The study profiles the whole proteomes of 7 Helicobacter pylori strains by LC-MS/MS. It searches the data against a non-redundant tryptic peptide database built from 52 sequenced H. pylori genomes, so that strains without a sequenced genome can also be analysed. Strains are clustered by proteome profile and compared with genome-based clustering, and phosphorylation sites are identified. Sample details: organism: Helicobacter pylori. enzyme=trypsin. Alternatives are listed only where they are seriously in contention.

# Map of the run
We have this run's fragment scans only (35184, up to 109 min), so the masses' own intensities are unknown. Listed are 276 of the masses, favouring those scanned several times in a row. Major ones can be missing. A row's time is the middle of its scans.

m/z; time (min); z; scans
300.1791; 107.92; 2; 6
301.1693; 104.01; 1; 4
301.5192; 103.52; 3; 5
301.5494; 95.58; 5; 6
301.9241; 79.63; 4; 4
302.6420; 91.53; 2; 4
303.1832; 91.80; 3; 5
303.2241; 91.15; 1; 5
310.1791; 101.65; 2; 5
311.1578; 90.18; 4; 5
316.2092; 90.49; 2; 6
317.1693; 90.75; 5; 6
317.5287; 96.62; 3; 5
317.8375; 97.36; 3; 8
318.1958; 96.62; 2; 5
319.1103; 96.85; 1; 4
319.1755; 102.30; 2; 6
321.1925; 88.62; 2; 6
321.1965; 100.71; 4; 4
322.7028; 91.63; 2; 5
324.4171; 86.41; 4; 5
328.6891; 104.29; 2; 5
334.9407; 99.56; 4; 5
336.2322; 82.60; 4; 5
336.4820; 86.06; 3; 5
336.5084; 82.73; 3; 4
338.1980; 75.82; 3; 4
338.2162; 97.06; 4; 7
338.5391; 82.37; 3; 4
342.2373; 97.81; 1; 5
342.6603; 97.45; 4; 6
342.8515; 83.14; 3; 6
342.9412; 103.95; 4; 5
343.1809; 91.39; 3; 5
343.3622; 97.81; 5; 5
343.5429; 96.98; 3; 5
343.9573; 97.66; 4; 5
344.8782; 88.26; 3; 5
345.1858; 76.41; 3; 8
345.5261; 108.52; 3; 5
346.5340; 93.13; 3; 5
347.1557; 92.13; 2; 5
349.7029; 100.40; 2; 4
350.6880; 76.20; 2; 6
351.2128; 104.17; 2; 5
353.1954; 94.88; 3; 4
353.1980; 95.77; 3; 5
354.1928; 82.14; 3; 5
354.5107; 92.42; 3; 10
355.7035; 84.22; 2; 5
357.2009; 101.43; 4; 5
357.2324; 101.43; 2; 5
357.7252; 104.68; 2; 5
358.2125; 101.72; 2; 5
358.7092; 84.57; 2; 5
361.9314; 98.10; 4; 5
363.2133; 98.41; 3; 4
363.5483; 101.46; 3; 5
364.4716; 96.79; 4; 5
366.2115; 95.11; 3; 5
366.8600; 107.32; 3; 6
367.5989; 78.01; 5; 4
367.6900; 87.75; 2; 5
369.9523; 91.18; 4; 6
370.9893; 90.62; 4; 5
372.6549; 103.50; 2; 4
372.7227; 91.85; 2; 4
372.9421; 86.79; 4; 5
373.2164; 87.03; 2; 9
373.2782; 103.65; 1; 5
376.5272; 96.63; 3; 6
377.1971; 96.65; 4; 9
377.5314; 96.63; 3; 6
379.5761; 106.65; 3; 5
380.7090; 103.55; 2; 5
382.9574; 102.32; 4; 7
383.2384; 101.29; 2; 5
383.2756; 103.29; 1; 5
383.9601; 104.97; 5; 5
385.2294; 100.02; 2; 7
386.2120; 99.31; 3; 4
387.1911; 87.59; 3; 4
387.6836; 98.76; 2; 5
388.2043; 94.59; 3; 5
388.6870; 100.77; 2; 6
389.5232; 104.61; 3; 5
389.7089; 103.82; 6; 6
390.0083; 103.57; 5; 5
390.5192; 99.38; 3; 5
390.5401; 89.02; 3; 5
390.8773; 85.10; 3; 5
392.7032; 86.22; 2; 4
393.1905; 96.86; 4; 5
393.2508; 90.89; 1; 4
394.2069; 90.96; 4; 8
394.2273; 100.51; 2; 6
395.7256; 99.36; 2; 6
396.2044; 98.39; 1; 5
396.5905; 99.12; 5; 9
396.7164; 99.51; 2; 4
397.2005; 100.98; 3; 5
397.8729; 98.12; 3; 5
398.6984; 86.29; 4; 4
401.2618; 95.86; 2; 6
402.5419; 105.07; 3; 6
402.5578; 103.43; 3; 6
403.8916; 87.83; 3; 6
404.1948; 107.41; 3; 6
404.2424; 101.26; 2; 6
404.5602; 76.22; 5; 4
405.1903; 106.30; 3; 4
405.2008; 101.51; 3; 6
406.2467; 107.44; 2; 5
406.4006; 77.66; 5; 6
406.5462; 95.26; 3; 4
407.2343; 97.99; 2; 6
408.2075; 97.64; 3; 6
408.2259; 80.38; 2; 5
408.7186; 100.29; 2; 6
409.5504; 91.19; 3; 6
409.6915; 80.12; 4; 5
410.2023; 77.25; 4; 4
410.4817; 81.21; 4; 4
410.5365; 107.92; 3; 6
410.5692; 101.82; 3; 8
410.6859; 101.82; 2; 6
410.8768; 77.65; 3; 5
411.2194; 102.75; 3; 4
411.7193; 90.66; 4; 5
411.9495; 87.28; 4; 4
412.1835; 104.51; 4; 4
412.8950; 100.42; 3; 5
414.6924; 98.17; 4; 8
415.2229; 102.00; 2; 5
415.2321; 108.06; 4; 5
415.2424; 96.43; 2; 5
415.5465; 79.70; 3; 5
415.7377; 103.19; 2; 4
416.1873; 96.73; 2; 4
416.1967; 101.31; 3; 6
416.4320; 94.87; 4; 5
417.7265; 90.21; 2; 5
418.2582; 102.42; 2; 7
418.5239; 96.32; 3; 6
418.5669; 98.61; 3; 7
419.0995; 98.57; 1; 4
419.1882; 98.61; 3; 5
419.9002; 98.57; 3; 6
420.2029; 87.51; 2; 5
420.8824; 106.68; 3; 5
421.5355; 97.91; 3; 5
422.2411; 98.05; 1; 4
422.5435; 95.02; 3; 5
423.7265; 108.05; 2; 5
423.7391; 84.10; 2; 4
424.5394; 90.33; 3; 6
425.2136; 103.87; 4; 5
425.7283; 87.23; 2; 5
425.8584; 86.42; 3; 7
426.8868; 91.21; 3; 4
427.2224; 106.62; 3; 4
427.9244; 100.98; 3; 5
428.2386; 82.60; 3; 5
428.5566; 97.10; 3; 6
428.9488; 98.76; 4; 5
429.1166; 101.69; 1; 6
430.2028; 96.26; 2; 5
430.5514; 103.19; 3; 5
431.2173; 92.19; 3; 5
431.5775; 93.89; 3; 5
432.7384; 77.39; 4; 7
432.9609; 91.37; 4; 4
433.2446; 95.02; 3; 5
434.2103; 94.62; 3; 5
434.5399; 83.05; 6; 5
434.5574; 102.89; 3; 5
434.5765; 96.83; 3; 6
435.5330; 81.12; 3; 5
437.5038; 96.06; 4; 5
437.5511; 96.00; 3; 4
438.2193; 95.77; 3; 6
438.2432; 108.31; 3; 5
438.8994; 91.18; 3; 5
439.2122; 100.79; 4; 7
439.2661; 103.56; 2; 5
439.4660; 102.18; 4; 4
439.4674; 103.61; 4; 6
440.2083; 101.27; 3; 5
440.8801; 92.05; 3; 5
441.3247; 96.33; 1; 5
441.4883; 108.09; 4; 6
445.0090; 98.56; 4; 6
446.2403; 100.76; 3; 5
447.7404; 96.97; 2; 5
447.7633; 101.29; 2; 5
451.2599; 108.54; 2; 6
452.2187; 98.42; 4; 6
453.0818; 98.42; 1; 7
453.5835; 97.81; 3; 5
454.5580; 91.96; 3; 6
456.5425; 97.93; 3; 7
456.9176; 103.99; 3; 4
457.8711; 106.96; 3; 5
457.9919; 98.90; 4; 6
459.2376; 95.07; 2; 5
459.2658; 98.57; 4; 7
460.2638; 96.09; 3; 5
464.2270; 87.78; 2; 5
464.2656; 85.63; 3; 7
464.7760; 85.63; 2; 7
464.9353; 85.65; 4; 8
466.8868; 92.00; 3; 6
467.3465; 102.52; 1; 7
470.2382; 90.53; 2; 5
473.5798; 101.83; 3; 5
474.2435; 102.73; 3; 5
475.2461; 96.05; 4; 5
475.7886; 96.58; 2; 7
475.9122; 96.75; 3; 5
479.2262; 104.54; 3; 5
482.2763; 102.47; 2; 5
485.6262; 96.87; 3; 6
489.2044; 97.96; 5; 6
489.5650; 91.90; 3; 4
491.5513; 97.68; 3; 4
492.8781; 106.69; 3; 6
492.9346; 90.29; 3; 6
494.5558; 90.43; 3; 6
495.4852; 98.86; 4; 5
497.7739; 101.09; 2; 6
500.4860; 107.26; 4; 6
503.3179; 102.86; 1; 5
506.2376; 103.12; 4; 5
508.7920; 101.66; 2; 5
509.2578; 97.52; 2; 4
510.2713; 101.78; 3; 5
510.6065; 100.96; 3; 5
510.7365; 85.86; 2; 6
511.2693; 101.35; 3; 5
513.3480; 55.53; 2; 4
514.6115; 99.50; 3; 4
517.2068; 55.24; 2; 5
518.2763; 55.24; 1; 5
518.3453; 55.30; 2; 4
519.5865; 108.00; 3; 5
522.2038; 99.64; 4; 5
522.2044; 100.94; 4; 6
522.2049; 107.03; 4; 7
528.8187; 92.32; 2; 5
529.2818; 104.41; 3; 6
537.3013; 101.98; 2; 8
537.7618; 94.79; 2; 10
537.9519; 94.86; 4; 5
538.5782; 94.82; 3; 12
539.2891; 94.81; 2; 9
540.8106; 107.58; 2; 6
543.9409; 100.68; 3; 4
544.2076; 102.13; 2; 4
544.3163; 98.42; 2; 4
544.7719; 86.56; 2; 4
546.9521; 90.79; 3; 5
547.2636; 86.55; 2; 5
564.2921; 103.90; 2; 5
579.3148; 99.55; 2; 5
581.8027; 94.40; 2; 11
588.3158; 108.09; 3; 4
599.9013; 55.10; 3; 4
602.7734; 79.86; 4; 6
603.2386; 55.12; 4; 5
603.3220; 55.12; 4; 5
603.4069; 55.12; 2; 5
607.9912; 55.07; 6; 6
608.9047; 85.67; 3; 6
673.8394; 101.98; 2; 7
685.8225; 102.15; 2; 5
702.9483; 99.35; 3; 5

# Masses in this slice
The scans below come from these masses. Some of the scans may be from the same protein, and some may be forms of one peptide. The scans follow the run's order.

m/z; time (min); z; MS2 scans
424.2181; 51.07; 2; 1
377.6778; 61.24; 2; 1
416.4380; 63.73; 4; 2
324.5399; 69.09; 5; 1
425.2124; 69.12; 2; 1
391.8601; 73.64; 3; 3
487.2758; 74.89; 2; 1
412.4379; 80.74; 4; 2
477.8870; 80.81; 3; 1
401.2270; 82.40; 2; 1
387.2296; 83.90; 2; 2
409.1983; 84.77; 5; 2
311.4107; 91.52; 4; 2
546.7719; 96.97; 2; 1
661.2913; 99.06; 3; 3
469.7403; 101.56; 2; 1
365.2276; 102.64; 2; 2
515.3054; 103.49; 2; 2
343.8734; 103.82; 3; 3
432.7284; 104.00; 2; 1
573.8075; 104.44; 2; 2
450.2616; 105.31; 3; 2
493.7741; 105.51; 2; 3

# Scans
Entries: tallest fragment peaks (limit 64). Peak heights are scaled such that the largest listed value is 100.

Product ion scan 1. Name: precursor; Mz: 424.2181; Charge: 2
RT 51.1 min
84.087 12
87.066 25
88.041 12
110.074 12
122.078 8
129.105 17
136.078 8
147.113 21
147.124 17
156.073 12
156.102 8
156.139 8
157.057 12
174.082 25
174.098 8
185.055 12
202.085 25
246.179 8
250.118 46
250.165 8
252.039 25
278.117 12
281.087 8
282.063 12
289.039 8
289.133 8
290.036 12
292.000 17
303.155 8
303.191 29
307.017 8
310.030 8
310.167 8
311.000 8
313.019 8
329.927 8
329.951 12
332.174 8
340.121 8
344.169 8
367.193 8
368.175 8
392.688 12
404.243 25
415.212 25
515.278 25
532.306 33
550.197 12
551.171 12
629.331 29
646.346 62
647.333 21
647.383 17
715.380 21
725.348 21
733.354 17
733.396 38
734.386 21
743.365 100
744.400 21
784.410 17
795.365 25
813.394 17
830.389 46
Fragment matches: {"147.11": "y1", "246.18": "y2", "303.19": "y3", "404.24": "y4", "532.31": "y5", "646.35": "y6", "733.40": "y7", "367.19": "y7^2", "202.09": "b2", "129.11": "y1-H2O", "515.28": "y5-NH3", "629.33": "y6-NH3", "715.38": "y7-H2O", "185.06": "b2-NH3", "174.08": "a2", "415.21": "parent-H2O^2"}
Possible peptides:
1. NSNQTGVK	confident, 99%
From: a variant or close relative of Flagellin A (flaA, P0A0S1)

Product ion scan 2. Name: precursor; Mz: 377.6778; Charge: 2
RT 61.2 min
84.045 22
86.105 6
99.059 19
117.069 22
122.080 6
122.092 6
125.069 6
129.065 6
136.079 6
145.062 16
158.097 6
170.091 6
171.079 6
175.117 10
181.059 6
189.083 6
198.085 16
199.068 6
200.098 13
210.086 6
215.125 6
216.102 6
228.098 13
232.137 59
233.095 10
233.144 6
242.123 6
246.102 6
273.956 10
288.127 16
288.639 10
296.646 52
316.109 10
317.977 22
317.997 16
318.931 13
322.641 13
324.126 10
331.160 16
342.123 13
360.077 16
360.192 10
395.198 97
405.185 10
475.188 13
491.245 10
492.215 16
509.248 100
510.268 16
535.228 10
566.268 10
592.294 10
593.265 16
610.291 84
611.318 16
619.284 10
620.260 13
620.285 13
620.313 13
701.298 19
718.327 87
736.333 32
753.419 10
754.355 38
Fragment matches: {"175.12": "y1", "232.14": "y2", "395.20": "y3", "509.25": "y4", "610.29": "y5", "145.06": "b2", "246.10": "b3", "158.10": "y1-NH3", "492.22": "y4-NH3", "592.29": "y5-H2O", "593.27": "y5-NH3", "296.65": "y5-H2O^2", "228.10": "b3-H2O", "342.12": "b4-H2O", "117.07": "a2", "189.08": "int(ST)", "233.14": "y2+i"}
Possible peptides:
1. GSTNYGR	confident, 99%
From: Flagellin A (flaA, P0A0S1)

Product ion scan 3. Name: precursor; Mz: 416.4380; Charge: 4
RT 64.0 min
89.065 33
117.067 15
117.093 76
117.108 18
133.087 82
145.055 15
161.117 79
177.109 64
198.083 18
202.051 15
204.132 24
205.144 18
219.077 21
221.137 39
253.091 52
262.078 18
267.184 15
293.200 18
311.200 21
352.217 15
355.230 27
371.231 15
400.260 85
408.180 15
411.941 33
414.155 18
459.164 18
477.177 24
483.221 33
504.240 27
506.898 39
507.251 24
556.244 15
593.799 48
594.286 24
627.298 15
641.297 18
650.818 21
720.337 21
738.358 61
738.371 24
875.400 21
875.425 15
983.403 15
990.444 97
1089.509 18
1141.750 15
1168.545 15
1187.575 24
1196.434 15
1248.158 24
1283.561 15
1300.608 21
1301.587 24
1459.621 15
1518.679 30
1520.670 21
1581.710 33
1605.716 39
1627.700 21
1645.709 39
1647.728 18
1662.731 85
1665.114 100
Fragment matches: {"204.13": "y2", "504.24": "y6", "641.30": "y7", "738.36": "y8", "875.40": "y9", "990.44": "y10", "1089.51": "y11", "593.80": "y12^2", "1300.61": "y13", "650.82": "y13^2", "483.22": "y14^3", "1518.68": "y15", "506.90": "y15^3", "1605.72": "y16", "477.18": "b5", "1459.62": "b15", "720.34": "y8-H2O", "1168.55": "y12-H2O", "1283.56": "y13-NH3", "198.08": "b3-H2O", "459.16": "b5-H2O", "117.07": "a2", "411.94": "parent-H2O^4", "1662.73": "parent"}
Possible peptides:
1. GSAM[+15.9949]NPVDHPHGGGEGK	confident, 99%
From: Large ribosomal subunit protein uL2 (rplB, P56030)

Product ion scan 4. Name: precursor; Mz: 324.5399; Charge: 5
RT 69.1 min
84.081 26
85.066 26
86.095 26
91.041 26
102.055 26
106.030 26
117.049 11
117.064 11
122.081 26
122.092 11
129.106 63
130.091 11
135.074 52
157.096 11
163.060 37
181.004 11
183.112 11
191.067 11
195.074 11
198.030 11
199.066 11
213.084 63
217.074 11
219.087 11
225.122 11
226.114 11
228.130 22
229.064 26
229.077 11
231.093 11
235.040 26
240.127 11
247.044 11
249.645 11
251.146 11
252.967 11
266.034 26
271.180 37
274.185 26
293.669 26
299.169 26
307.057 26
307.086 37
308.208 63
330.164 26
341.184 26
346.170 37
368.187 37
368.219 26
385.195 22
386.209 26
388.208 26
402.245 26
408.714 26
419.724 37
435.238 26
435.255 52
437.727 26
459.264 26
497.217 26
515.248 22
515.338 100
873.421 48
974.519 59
Fragment matches: no assignments
Possible peptides: unknown

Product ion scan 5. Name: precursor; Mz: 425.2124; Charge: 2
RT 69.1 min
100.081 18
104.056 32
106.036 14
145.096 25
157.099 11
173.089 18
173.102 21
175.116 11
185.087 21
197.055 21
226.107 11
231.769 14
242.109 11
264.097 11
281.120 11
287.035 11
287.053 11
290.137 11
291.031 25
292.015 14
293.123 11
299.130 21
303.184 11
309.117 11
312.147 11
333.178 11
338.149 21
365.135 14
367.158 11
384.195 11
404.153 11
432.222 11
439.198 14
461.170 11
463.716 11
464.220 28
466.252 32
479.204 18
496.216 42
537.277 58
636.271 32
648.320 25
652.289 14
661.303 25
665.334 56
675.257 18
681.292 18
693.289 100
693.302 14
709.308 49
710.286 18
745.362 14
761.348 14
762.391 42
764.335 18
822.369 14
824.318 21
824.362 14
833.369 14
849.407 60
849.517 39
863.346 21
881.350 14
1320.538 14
Fragment matches: {"175.12": "y1", "303.18": "y2", "466.25": "y3", "537.28": "y4", "665.33": "y5", "333.18": "y5^2", "762.39": "y6", "185.09": "b2", "384.20": "b4", "648.32": "y5-NH3", "745.36": "y6-NH3", "367.16": "b4-NH3", "157.10": "a2"}
Possible peptides:
1. SPQAYQR	confident, 99%
From: UPF0323 lipoprotein jhp_0217 (jhp_0217, Q9ZMK2) (or a close relative)

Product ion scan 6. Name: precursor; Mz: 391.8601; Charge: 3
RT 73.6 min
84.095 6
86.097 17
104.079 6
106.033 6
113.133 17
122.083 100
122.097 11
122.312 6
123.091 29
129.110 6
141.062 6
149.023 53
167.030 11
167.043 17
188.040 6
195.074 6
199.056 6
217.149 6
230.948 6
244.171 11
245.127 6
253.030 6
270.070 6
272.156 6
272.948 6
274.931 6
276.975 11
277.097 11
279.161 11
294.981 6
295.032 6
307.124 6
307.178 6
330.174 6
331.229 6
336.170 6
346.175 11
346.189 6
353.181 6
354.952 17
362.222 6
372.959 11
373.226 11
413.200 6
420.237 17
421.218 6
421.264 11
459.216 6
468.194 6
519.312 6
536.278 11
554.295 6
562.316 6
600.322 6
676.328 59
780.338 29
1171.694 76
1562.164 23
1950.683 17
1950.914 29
Fragment matches: no assignments
Possible peptides: no reliable match

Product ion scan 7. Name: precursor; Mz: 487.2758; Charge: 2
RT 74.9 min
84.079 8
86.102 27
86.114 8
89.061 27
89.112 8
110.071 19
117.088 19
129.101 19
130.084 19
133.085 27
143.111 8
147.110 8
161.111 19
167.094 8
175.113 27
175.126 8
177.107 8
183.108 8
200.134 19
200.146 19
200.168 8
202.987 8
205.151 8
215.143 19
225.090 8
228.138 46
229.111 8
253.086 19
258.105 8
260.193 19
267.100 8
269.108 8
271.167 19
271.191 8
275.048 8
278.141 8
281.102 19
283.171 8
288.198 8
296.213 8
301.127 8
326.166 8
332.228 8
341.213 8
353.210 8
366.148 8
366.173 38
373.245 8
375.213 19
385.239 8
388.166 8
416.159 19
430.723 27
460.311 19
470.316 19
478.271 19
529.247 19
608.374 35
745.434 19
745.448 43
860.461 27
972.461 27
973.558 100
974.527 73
Fragment matches: {"147.11": "y1", "332.23": "y3", "608.37": "y5", "745.43": "y6", "860.46": "y7", "430.72": "y7^2", "229.11": "b2", "366.17": "b3", "529.25": "b4", "129.10": "y1-H2O", "130.08": "y1-NH3", "478.27": "parent-H2O^2", "416.16": "int(DHY)", "84.08": "imm K-NH3", "110.07": "imm H"}
Possible peptides:
1. IDHYLGKK	confident, 99%
From: Glucose-6-phosphate 1-dehydrogenase (zwf, Q9ZKB2)

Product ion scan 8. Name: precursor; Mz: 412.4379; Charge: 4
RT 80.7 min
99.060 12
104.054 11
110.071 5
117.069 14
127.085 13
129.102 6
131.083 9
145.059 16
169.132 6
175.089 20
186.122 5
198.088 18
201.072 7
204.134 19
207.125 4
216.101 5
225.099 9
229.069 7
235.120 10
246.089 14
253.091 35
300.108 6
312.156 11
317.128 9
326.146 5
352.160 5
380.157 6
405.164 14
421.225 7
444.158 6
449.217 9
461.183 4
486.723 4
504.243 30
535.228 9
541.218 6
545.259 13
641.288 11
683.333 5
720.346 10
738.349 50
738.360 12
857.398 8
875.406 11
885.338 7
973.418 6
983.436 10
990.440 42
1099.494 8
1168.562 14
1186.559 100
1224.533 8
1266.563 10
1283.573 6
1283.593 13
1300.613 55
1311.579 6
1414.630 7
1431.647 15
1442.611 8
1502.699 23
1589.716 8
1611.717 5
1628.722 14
Relative to scan 3, the neutral mass is about 16.00 Da lighter. Shared peaks include scan 3's y2, y6, y8, y9, y10 and y13. Shifted by that mass: scan 3's b5 to 461.18, y15 to 1502.70, y16 to 1589.72.
Fragment matches: {"204.13": "y2", "504.24": "y6", "738.35": "y8", "875.41": "y9", "990.44": "y10", "545.26": "y11^2", "1186.56": "y12", "1300.61": "y13", "1431.65": "y14", "1502.70": "y15", "1589.72": "y16", "145.06": "b2", "216.10": "b3", "461.18": "b5", "129.10": "y1-H2O", "186.12": "y2-H2O", "720.35": "y8-H2O", "857.40": "y9-H2O", "973.42": "y10-NH3", "486.72": "y10-H2O^2", "1168.56": "y12-H2O", "1283.57": "y13-NH3", "1414.63": "y14-NH3", "198.09": "b3-H2O", "444.16": "b5-NH3", "541.22": "b6-NH3", "117.07": "a2", "207.13": "int(HP-CO)", "225.10": "int(DH-CO)", "235.12": "int(HP)", "246.09": "int(MN)", "253.09": "int(DH)", "312.16": "int(PVD)", "317.13": "int(AMN)", "352.16": "int(VDH)", "449.22": "int(PVDH)", "535.23": "int(PHGGGE)", "683.33": "int(PVDHPH)", "104.05": "imm M", "110.07": "imm H"}
Possible peptides:
1. GSAMNPVDHPHGGGEGK	confident, 99%
From: Large ribosomal subunit protein uL2 (rplB, P56030)

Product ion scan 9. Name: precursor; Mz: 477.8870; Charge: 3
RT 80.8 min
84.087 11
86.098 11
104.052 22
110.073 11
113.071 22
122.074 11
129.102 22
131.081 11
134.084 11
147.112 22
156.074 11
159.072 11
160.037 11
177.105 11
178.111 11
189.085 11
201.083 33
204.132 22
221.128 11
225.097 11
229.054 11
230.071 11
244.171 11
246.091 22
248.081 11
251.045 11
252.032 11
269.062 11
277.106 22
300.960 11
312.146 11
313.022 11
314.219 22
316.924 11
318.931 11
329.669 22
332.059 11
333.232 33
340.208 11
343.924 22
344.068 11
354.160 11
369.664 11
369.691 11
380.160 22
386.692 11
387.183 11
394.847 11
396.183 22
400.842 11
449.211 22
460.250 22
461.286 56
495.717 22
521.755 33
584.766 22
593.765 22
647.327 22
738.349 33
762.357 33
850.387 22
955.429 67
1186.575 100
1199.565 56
Relative to scan 8, the neutral mass is about 215.08 Da lighter. The peaks in common include that scan's y2, y8 and y12.
Fragment matches: {"147.11": "y1", "204.13": "y2", "738.35": "y8", "369.69": "y8^2", "495.72": "y10^2", "1186.58": "y12", "593.77": "y12^2", "246.09": "b2", "396.18": "b7^2", "129.10": "y1-H2O", "312.15": "y7-H2O^2", "584.77": "y12-H2O^2", "229.05": "b2-NH3", "387.18": "b7-H2O^2", "449.21": "int(PVDH)", "104.05": "imm M", "110.07": "imm H"}
Possible peptides:
1. MNPVDHPHGGGEGK	likely, 75%
From: Large ribosomal subunit protein uL2 (rplB, P56030), if the peptide is right

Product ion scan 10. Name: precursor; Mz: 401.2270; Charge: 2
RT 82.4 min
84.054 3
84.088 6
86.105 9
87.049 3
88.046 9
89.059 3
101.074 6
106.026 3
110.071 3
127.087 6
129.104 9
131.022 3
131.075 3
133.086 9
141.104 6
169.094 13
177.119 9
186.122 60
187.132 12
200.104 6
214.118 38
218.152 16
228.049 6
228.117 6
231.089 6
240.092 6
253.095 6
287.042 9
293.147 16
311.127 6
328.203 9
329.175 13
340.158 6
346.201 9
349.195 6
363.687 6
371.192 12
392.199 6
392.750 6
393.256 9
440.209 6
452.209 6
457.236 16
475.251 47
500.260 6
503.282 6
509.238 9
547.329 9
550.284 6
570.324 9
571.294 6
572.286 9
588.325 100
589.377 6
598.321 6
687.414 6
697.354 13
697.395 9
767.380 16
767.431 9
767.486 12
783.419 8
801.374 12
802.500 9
Fragment matches: {"218.15": "y2", "346.20": "y3", "475.25": "y4", "588.33": "y5", "687.41": "y6", "214.12": "b2", "129.10": "y1-H2O", "328.20": "y3-H2O", "329.18": "y3-NH3", "457.24": "y4-H2O", "570.32": "y5-H2O", "571.29": "y5-NH3", "186.12": "a2", "200.10": "int(QA)", "371.19": "int(IEQ)"}
Possible peptides:
1. NVIEQAK	confident, 99%
From: Translation initiation factor IF-2 (infB, P55972)

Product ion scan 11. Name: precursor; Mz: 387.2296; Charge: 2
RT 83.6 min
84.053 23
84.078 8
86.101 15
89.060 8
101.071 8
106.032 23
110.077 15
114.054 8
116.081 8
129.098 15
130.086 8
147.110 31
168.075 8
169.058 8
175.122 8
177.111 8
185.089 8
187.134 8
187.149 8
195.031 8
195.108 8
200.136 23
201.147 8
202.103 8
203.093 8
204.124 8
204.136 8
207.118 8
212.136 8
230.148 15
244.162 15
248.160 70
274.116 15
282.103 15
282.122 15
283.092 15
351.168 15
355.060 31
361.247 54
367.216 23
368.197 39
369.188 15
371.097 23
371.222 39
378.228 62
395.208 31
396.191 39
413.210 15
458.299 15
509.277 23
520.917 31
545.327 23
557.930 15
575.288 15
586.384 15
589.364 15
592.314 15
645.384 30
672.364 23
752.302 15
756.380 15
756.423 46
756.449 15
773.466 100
Fragment matches: {"147.11": "y1", "248.16": "y2", "361.25": "y3", "645.38": "y6", "413.21": "b4", "129.10": "y1-H2O", "130.09": "y1-NH3", "230.15": "y2-H2O", "168.08": "b2-H2O", "169.06": "b2-NH3", "282.12": "b3-H2O", "283.09": "b3-NH3", "395.21": "b4-H2O", "396.19": "b4-NH3", "509.28": "b5-NH3", "101.07": "a1", "378.23": "parent-H2O^2", "84.08": "imm K-NH3"}
Possible peptides:
1. QGNIITK	confident, 99%
From: Do family serine endopeptidase (RGC53_04820, A0AAP9ADB9)

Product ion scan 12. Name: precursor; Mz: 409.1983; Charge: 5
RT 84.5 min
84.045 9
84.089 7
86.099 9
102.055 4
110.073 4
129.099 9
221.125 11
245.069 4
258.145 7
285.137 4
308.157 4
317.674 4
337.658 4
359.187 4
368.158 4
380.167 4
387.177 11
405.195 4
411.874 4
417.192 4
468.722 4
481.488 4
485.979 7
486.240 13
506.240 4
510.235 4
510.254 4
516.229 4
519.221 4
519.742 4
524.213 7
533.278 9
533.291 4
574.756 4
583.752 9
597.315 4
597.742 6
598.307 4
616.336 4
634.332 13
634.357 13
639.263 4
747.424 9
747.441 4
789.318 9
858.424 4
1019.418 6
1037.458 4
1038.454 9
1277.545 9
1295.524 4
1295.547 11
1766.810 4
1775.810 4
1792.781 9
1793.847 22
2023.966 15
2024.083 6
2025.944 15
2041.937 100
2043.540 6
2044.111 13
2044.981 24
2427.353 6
Fragment matches: {"405.20": "y3", "533.29": "y4", "634.33": "y5", "317.67": "y5^2", "747.42": "y6", "510.25": "y12^3", "1793.85": "y14", "1037.46": "b8", "519.22": "b8^2", "583.75": "b9^2", "1295.55": "b10", "1766.81": "b14", "129.10": "y1-H2O", "258.15": "y2-H2O", "616.34": "y5-H2O", "1775.81": "y14-H2O", "510.24": "b8-H2O^2", "574.76": "b9-H2O^2", "1277.55": "b10-H2O", "639.26": "b10-H2O^2", "221.13": "a2", "2041.94": "parent", "359.19": "int(TKE)", "524.21": "int(RHDD)", "84.05": "imm E-H2O", "86.10": "imm L/I", "102.06": "imm E", "110.07": "imm H"}
Possible peptides:
1. TFHQRHDDEEITKEEK	confident, 99%
From: a variant or close relative of Cag pathogenicity island protein (HP0538, Q75XG0)

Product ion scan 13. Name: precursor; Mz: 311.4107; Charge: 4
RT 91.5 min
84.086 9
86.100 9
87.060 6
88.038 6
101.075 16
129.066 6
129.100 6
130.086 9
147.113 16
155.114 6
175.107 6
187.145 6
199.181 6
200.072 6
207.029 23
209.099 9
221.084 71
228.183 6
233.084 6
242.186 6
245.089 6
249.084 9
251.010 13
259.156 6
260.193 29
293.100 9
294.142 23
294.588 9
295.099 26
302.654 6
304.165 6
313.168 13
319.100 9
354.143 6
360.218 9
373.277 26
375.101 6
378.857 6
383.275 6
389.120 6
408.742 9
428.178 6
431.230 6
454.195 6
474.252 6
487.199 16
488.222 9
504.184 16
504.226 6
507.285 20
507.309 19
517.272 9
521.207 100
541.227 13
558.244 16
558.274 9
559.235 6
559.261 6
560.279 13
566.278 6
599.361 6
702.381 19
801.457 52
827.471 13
Fragment matches: no assignments
Possible peptides: no reliable match

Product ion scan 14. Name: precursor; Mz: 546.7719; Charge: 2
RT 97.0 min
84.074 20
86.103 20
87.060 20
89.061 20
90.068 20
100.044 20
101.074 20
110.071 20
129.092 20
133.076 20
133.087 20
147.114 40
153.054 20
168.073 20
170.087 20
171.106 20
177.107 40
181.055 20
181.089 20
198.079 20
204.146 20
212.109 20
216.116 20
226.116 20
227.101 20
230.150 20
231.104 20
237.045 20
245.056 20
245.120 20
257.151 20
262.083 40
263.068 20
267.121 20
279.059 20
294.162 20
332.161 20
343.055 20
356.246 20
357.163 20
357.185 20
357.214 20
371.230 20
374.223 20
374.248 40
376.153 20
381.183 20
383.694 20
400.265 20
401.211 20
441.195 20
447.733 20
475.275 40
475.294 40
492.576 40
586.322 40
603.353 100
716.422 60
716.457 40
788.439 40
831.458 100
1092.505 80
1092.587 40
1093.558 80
Fragment matches: {"147.11": "y1", "374.25": "y3", "475.29": "y4", "603.35": "y5", "716.42": "y6", "831.46": "y7", "262.08": "b2", "357.21": "y3-NH3", "586.32": "y5-NH3", "245.06": "b2-NH3", "357.19": "int(DIQ)", "376.15": "int(M[+15.9949]DI)", "101.07": "imm Q"}
Possible peptides:
1. NM[+15.9949]DIQTQVK	confident, 99%
From: Inosine-5'-monophosphate dehydrogenase (guaB, P56088)

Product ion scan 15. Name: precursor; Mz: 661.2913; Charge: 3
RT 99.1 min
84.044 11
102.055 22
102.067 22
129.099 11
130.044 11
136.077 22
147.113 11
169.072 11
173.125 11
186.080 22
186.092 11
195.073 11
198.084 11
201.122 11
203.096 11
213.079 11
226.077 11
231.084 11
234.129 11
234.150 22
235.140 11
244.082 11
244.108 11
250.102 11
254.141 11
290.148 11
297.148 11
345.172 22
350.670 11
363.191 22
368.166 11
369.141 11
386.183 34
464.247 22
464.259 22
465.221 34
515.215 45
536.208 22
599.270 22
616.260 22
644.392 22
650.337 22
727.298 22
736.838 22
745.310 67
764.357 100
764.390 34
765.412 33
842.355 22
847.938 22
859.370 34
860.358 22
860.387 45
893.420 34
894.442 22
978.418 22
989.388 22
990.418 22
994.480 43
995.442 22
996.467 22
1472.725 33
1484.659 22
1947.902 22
Fragment matches: {"147.11": "y1", "234.15": "y2", "363.19": "y3", "464.25": "y4", "650.34": "y6", "764.39": "y7", "893.42": "y8", "994.48": "y9", "136.08": "b2^2", "386.18": "b3", "515.22": "b4", "616.26": "b5", "745.31": "b6", "859.37": "b7", "345.17": "y3-H2O", "368.17": "b3-H2O", "369.14": "b3-NH3", "727.30": "b6-H2O", "842.36": "b7-NH3", "536.21": "b9-H2O^2", "84.04": "imm E-H2O", "102.06": "imm E", "860.36": "b7+i"}
Possible peptides:
1. RNDETENETENSVTESK	confident, 99%
From: a variant or close relative of Translation initiation factor IF-2 (infB, P55972)

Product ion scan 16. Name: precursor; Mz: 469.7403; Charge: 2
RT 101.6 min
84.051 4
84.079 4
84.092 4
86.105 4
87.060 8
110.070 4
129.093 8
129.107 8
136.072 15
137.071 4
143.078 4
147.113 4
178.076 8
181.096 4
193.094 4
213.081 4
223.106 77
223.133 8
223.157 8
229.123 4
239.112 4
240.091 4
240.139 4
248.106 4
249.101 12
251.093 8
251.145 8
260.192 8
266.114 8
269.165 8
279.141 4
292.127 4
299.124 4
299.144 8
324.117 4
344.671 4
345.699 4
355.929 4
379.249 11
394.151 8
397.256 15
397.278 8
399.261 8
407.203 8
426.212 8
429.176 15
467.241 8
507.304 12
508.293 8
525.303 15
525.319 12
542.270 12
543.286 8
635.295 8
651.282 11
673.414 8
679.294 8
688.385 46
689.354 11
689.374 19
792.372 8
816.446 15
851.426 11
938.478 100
Fragment matches: {"147.11": "y1", "260.19": "y2", "397.26": "y3", "525.32": "y4", "688.39": "y5", "851.43": "y6", "426.21": "y6^2", "251.09": "b2", "679.29": "b5", "792.37": "b6", "379.25": "y3-H2O", "507.30": "y4-H2O", "508.29": "y4-NH3", "223.11": "a2", "651.28": "a5", "938.48": "parent", "542.27": "int(YQHL)", "84.08": "imm K-NH3", "110.07": "imm H"}
Possible peptides:
1. SYYQHLK	confident, 99%
From: UDP-N-acetylmuramoyl-L-alanyl-D-glutamate--2,6-diaminopimelate ligase (murE, O26027)

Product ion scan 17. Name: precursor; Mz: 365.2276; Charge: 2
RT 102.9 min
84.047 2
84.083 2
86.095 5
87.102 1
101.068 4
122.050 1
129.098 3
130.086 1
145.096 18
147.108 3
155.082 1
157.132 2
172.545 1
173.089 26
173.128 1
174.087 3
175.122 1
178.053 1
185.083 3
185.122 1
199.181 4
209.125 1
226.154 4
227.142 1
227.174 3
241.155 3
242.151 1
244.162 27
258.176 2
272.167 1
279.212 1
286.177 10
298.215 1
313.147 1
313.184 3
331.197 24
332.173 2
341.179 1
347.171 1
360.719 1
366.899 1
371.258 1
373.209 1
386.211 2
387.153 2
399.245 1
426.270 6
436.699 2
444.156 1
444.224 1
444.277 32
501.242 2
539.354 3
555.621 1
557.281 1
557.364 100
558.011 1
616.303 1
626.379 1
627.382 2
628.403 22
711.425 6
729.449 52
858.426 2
Fragment matches: {"147.11": "y1", "244.16": "y2", "331.20": "y3", "444.28": "y4", "557.36": "y5", "628.40": "y6", "173.09": "b2", "286.18": "b3", "399.25": "b4", "129.10": "y1-H2O", "130.09": "y1-NH3", "226.15": "y2-H2O", "227.14": "y2-NH3", "313.18": "y3-H2O", "426.27": "y4-H2O", "539.35": "y5-H2O", "155.08": "b2-H2O", "145.10": "a2", "258.18": "a3", "371.26": "a4", "729.45": "parent", "199.18": "int(II-CO)", "227.17": "int(II)", "86.10": "imm L/I"}
Possible peptides:
1. TAIISPK	confident, 99%
From: Acyl-[acyl-carrier-protein]--UDP-N-acetylglucosamine O-acyltransferase (lpxA, O25927)

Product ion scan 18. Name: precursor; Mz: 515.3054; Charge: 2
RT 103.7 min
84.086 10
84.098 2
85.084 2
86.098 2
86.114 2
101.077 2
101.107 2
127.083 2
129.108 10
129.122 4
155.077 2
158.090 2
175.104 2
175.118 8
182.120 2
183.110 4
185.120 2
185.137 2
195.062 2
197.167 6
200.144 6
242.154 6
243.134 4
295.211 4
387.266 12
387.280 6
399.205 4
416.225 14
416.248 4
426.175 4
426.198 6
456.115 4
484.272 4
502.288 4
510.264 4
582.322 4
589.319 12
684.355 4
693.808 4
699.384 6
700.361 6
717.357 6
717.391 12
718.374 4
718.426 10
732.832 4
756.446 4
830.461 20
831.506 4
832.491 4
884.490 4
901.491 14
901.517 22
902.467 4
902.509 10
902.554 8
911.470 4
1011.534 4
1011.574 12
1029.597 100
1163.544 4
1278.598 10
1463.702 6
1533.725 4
Fragment matches: {"175.12": "y1", "387.27": "y3", "502.29": "y4", "589.32": "y5", "717.39": "y6", "830.46": "y7", "901.52": "y8", "200.14": "b2", "756.45": "b7", "158.09": "y1-NH3", "484.27": "y4-H2O", "243.13": "y4-NH3^2", "699.38": "y6-H2O", "700.36": "y6-NH3", "884.49": "y8-NH3", "183.11": "b2-NH3", "295.21": "b3-H2O", "101.11": "a1", "1029.60": "parent", "86.10": "imm L/I", "902.51": "y8+i"}
Possible peptides:
1. KAIQSDIVR	confident, 99%
From: Flagellin A (flaA, P0A0S1)

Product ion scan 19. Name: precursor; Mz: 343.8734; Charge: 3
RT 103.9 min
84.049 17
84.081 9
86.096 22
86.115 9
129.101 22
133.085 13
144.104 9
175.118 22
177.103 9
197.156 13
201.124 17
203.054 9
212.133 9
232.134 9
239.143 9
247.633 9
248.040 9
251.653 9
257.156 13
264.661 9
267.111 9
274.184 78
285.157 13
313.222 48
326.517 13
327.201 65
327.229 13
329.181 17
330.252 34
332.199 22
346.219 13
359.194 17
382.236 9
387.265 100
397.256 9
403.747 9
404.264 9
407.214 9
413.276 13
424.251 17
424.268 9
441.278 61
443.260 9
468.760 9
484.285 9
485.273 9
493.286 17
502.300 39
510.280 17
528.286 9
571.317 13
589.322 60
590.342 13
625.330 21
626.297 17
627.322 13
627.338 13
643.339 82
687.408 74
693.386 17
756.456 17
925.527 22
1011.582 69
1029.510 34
The same neutral mass as scan 18, at another charge and at about the same time. The peaks in common include that scan's y1, y3, y4 and y5.
Fragment matches: {"175.12": "y1", "274.18": "y2", "387.27": "y3", "502.30": "y4", "251.65": "y4^2", "589.32": "y5", "359.19": "y6^2", "313.22": "b3", "441.28": "b4", "264.66": "b5^2", "643.34": "b6", "257.16": "y2-NH3", "484.29": "y4-H2O", "485.27": "y4-NH3", "571.32": "y5-H2O", "407.21": "y7-NH3^2", "424.25": "b4-NH3", "212.13": "b4-H2O^2", "625.33": "b6-H2O", "626.30": "b6-NH3", "329.18": "int(IQS)", "84.08": "imm K-NH3", "86.10": "imm L/I"}
Possible peptides:
1. KAIQSDIVR	confident, 99%
From: Flagellin A (flaA, P0A0S1)

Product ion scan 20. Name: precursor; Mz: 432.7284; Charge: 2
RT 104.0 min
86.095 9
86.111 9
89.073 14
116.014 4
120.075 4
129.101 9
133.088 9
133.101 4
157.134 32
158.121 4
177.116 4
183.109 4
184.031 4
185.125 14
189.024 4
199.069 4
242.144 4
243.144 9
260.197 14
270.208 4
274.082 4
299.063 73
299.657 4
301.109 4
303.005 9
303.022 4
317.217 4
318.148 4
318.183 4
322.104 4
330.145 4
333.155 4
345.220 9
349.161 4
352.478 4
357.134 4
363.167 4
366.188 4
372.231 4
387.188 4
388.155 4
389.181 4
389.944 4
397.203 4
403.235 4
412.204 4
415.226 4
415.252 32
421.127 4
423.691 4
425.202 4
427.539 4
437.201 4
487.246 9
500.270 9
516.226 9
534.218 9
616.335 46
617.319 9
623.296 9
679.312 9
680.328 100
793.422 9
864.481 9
Fragment matches: {"260.20": "y2", "623.30": "y5", "680.33": "y6", "793.42": "y7", "397.20": "y7^2", "185.13": "b2", "242.14": "b3", "389.18": "b4", "129.10": "y1-H2O", "157.13": "a2", "318.15": "int(IGM[+15.9949])", "421.13": "int(GM[+15.9949]SE)", "86.10": "imm L/I"}
Possible peptides:
1. AIGM[+15.9949]SELK	confident, 99%
From: Elongation factor P (efp, P56004)

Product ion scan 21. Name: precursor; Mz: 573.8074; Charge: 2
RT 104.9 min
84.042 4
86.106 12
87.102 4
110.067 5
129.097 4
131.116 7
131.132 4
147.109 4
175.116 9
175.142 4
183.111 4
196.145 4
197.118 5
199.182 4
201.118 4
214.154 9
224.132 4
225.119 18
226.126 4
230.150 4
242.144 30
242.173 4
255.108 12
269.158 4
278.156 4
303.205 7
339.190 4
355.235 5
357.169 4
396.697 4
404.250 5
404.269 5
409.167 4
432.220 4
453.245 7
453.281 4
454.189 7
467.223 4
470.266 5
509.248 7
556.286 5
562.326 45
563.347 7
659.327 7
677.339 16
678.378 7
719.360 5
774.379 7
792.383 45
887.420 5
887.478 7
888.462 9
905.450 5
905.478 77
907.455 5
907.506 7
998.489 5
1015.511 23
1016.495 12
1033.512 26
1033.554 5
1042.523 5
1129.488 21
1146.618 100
Fragment matches: {"175.12": "y1", "303.21": "y2", "404.27": "y3", "562.33": "y5", "677.34": "y6", "339.19": "y6^2", "792.38": "y7", "396.70": "y7^2", "905.48": "y8", "453.25": "y8^2", "1033.51": "y9", "242.14": "b2", "355.24": "b3", "470.27": "b4", "659.33": "y6-H2O", "774.38": "y7-H2O", "887.48": "y8-H2O", "888.46": "y8-NH3", "1015.51": "y9-H2O", "1016.50": "y9-NH3", "224.13": "b2-H2O", "225.12": "b2-NH3", "214.15": "a2", "1146.62": "parent", "230.15": "int(TK)", "84.04": "imm Q-NH3", "226.13": "b2-NH3+i"}
Possible peptides:
1. IQLDDGTTKR	confident, 99%
From: Large ribosomal subunit protein bL28 (rpmB, A0A086RV70)

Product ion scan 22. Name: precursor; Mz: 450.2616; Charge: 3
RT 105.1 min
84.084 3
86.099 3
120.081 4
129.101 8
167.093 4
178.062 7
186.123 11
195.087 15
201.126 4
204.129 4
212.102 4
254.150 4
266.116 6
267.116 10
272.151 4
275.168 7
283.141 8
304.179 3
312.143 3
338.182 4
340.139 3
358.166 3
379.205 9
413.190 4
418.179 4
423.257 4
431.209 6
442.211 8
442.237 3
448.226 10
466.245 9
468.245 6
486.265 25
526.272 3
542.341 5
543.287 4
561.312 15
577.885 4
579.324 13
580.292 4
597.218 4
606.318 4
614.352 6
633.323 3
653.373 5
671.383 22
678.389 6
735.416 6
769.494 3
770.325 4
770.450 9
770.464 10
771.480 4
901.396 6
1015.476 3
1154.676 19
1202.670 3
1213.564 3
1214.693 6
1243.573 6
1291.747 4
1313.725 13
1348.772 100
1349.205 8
Fragment matches: {"204.13": "y2", "275.17": "y3", "486.27": "y5", "614.35": "y6", "671.38": "y7", "770.45": "y8", "542.34": "y11^2", "1154.68": "y12", "1291.75": "y13", "195.09": "b2", "266.12": "b3", "379.21": "b4", "466.25": "b5", "579.32": "b6", "678.39": "b7", "735.42": "b8", "1202.67": "b13", "129.10": "y1-H2O", "186.12": "y2-H2O", "448.23": "b5-H2O", "561.31": "b6-H2O", "423.26": "b9-H2O^2", "167.09": "a2", "1348.77": "parent", "283.14": "int(PNA)", "86.10": "imm L/I"}
Possible peptides:
1. GHALSIVGKPNAGK	confident, 99%
From: tRNA modification GTPase MnmE (mnmE, A0A7K1NZN0)

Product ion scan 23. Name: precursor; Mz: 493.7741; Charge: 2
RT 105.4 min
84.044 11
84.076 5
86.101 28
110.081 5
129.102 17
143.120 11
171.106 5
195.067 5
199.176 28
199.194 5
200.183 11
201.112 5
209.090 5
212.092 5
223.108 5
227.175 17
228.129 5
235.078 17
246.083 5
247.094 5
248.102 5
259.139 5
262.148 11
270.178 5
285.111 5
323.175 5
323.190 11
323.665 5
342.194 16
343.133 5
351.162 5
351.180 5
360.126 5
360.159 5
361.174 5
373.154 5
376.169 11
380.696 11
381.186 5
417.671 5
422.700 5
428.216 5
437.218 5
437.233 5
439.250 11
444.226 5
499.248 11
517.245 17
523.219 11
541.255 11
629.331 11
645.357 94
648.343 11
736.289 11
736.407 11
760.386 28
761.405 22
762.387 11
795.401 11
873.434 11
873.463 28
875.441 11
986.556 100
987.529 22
Fragment matches: {"645.36": "y5", "323.18": "y5^2", "760.39": "y6", "380.70": "y6^2", "873.46": "y7", "437.23": "y7^2", "227.18": "b2", "342.19": "b3", "439.25": "b4", "129.10": "y1-H2O", "428.22": "y7-H2O^2", "199.18": "a2", "986.56": "parent", "499.25": "int(PNMR)"}
Possible peptides:
1. ILDPNMRK	confident, 98%
From: Large ribosomal subunit assembly factor BipA (bipA, O25225)

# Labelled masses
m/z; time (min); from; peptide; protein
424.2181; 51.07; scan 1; NSNQTGVK; a variant or close relative of flaA
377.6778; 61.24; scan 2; GSTNYGR; flaA
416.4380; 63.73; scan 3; GSAM[+15.9949]NPVDHPHGGGEGK; rplB
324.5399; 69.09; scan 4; not assigned; -
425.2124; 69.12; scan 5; SPQAYQR; jhp_0217 (or a close relative)
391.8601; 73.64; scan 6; not assigned; -
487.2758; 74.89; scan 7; IDHYLGKK; zwf
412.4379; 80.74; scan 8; GSAMNPVDHPHGGGEGK; rplB
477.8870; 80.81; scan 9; MNPVDHPHGGGEGK (uncertain); rplB, if the peptide is right
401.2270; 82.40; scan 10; NVIEQAK; infB
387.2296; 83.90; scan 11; QGNIITK; Do family serine endopeptidase (A0AAP9ADB9)
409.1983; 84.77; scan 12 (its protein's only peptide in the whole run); TFHQRHDDEEITKEEK; a variant or close relative of Cag pathogenicity island protein (Q75XG0) (rests on one peptide)
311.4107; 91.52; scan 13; not assigned; -
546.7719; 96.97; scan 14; NM[+15.9949]DIQTQVK; guaB
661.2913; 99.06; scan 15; RNDETENETENSVTESK; a variant or close relative of infB
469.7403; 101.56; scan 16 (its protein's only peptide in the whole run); SYYQHLK; murE (rests on one peptide)
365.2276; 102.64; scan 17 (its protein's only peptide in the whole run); TAIISPK; lpxA (rests on one peptide)
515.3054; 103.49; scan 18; KAIQSDIVR; flaA
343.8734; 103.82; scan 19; KAIQSDIVR; flaA
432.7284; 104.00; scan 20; AIGM[+15.9949]SELK; efp
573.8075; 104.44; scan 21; IQLDDGTTKR; rpmB
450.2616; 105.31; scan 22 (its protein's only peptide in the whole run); GHALSIVGKPNAGK; mnmE (rests on one peptide)
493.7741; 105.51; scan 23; ILDPNMRK; bipA

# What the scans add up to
- Scans 1, 2, 18 and 19: 3 peptides of Flagellin A (flaA, P0A0S1) or of its close relatives.
- Scans 10 and 15: 2 peptides of Translation initiation factor IF-2 (infB, P55972) or of its close relatives.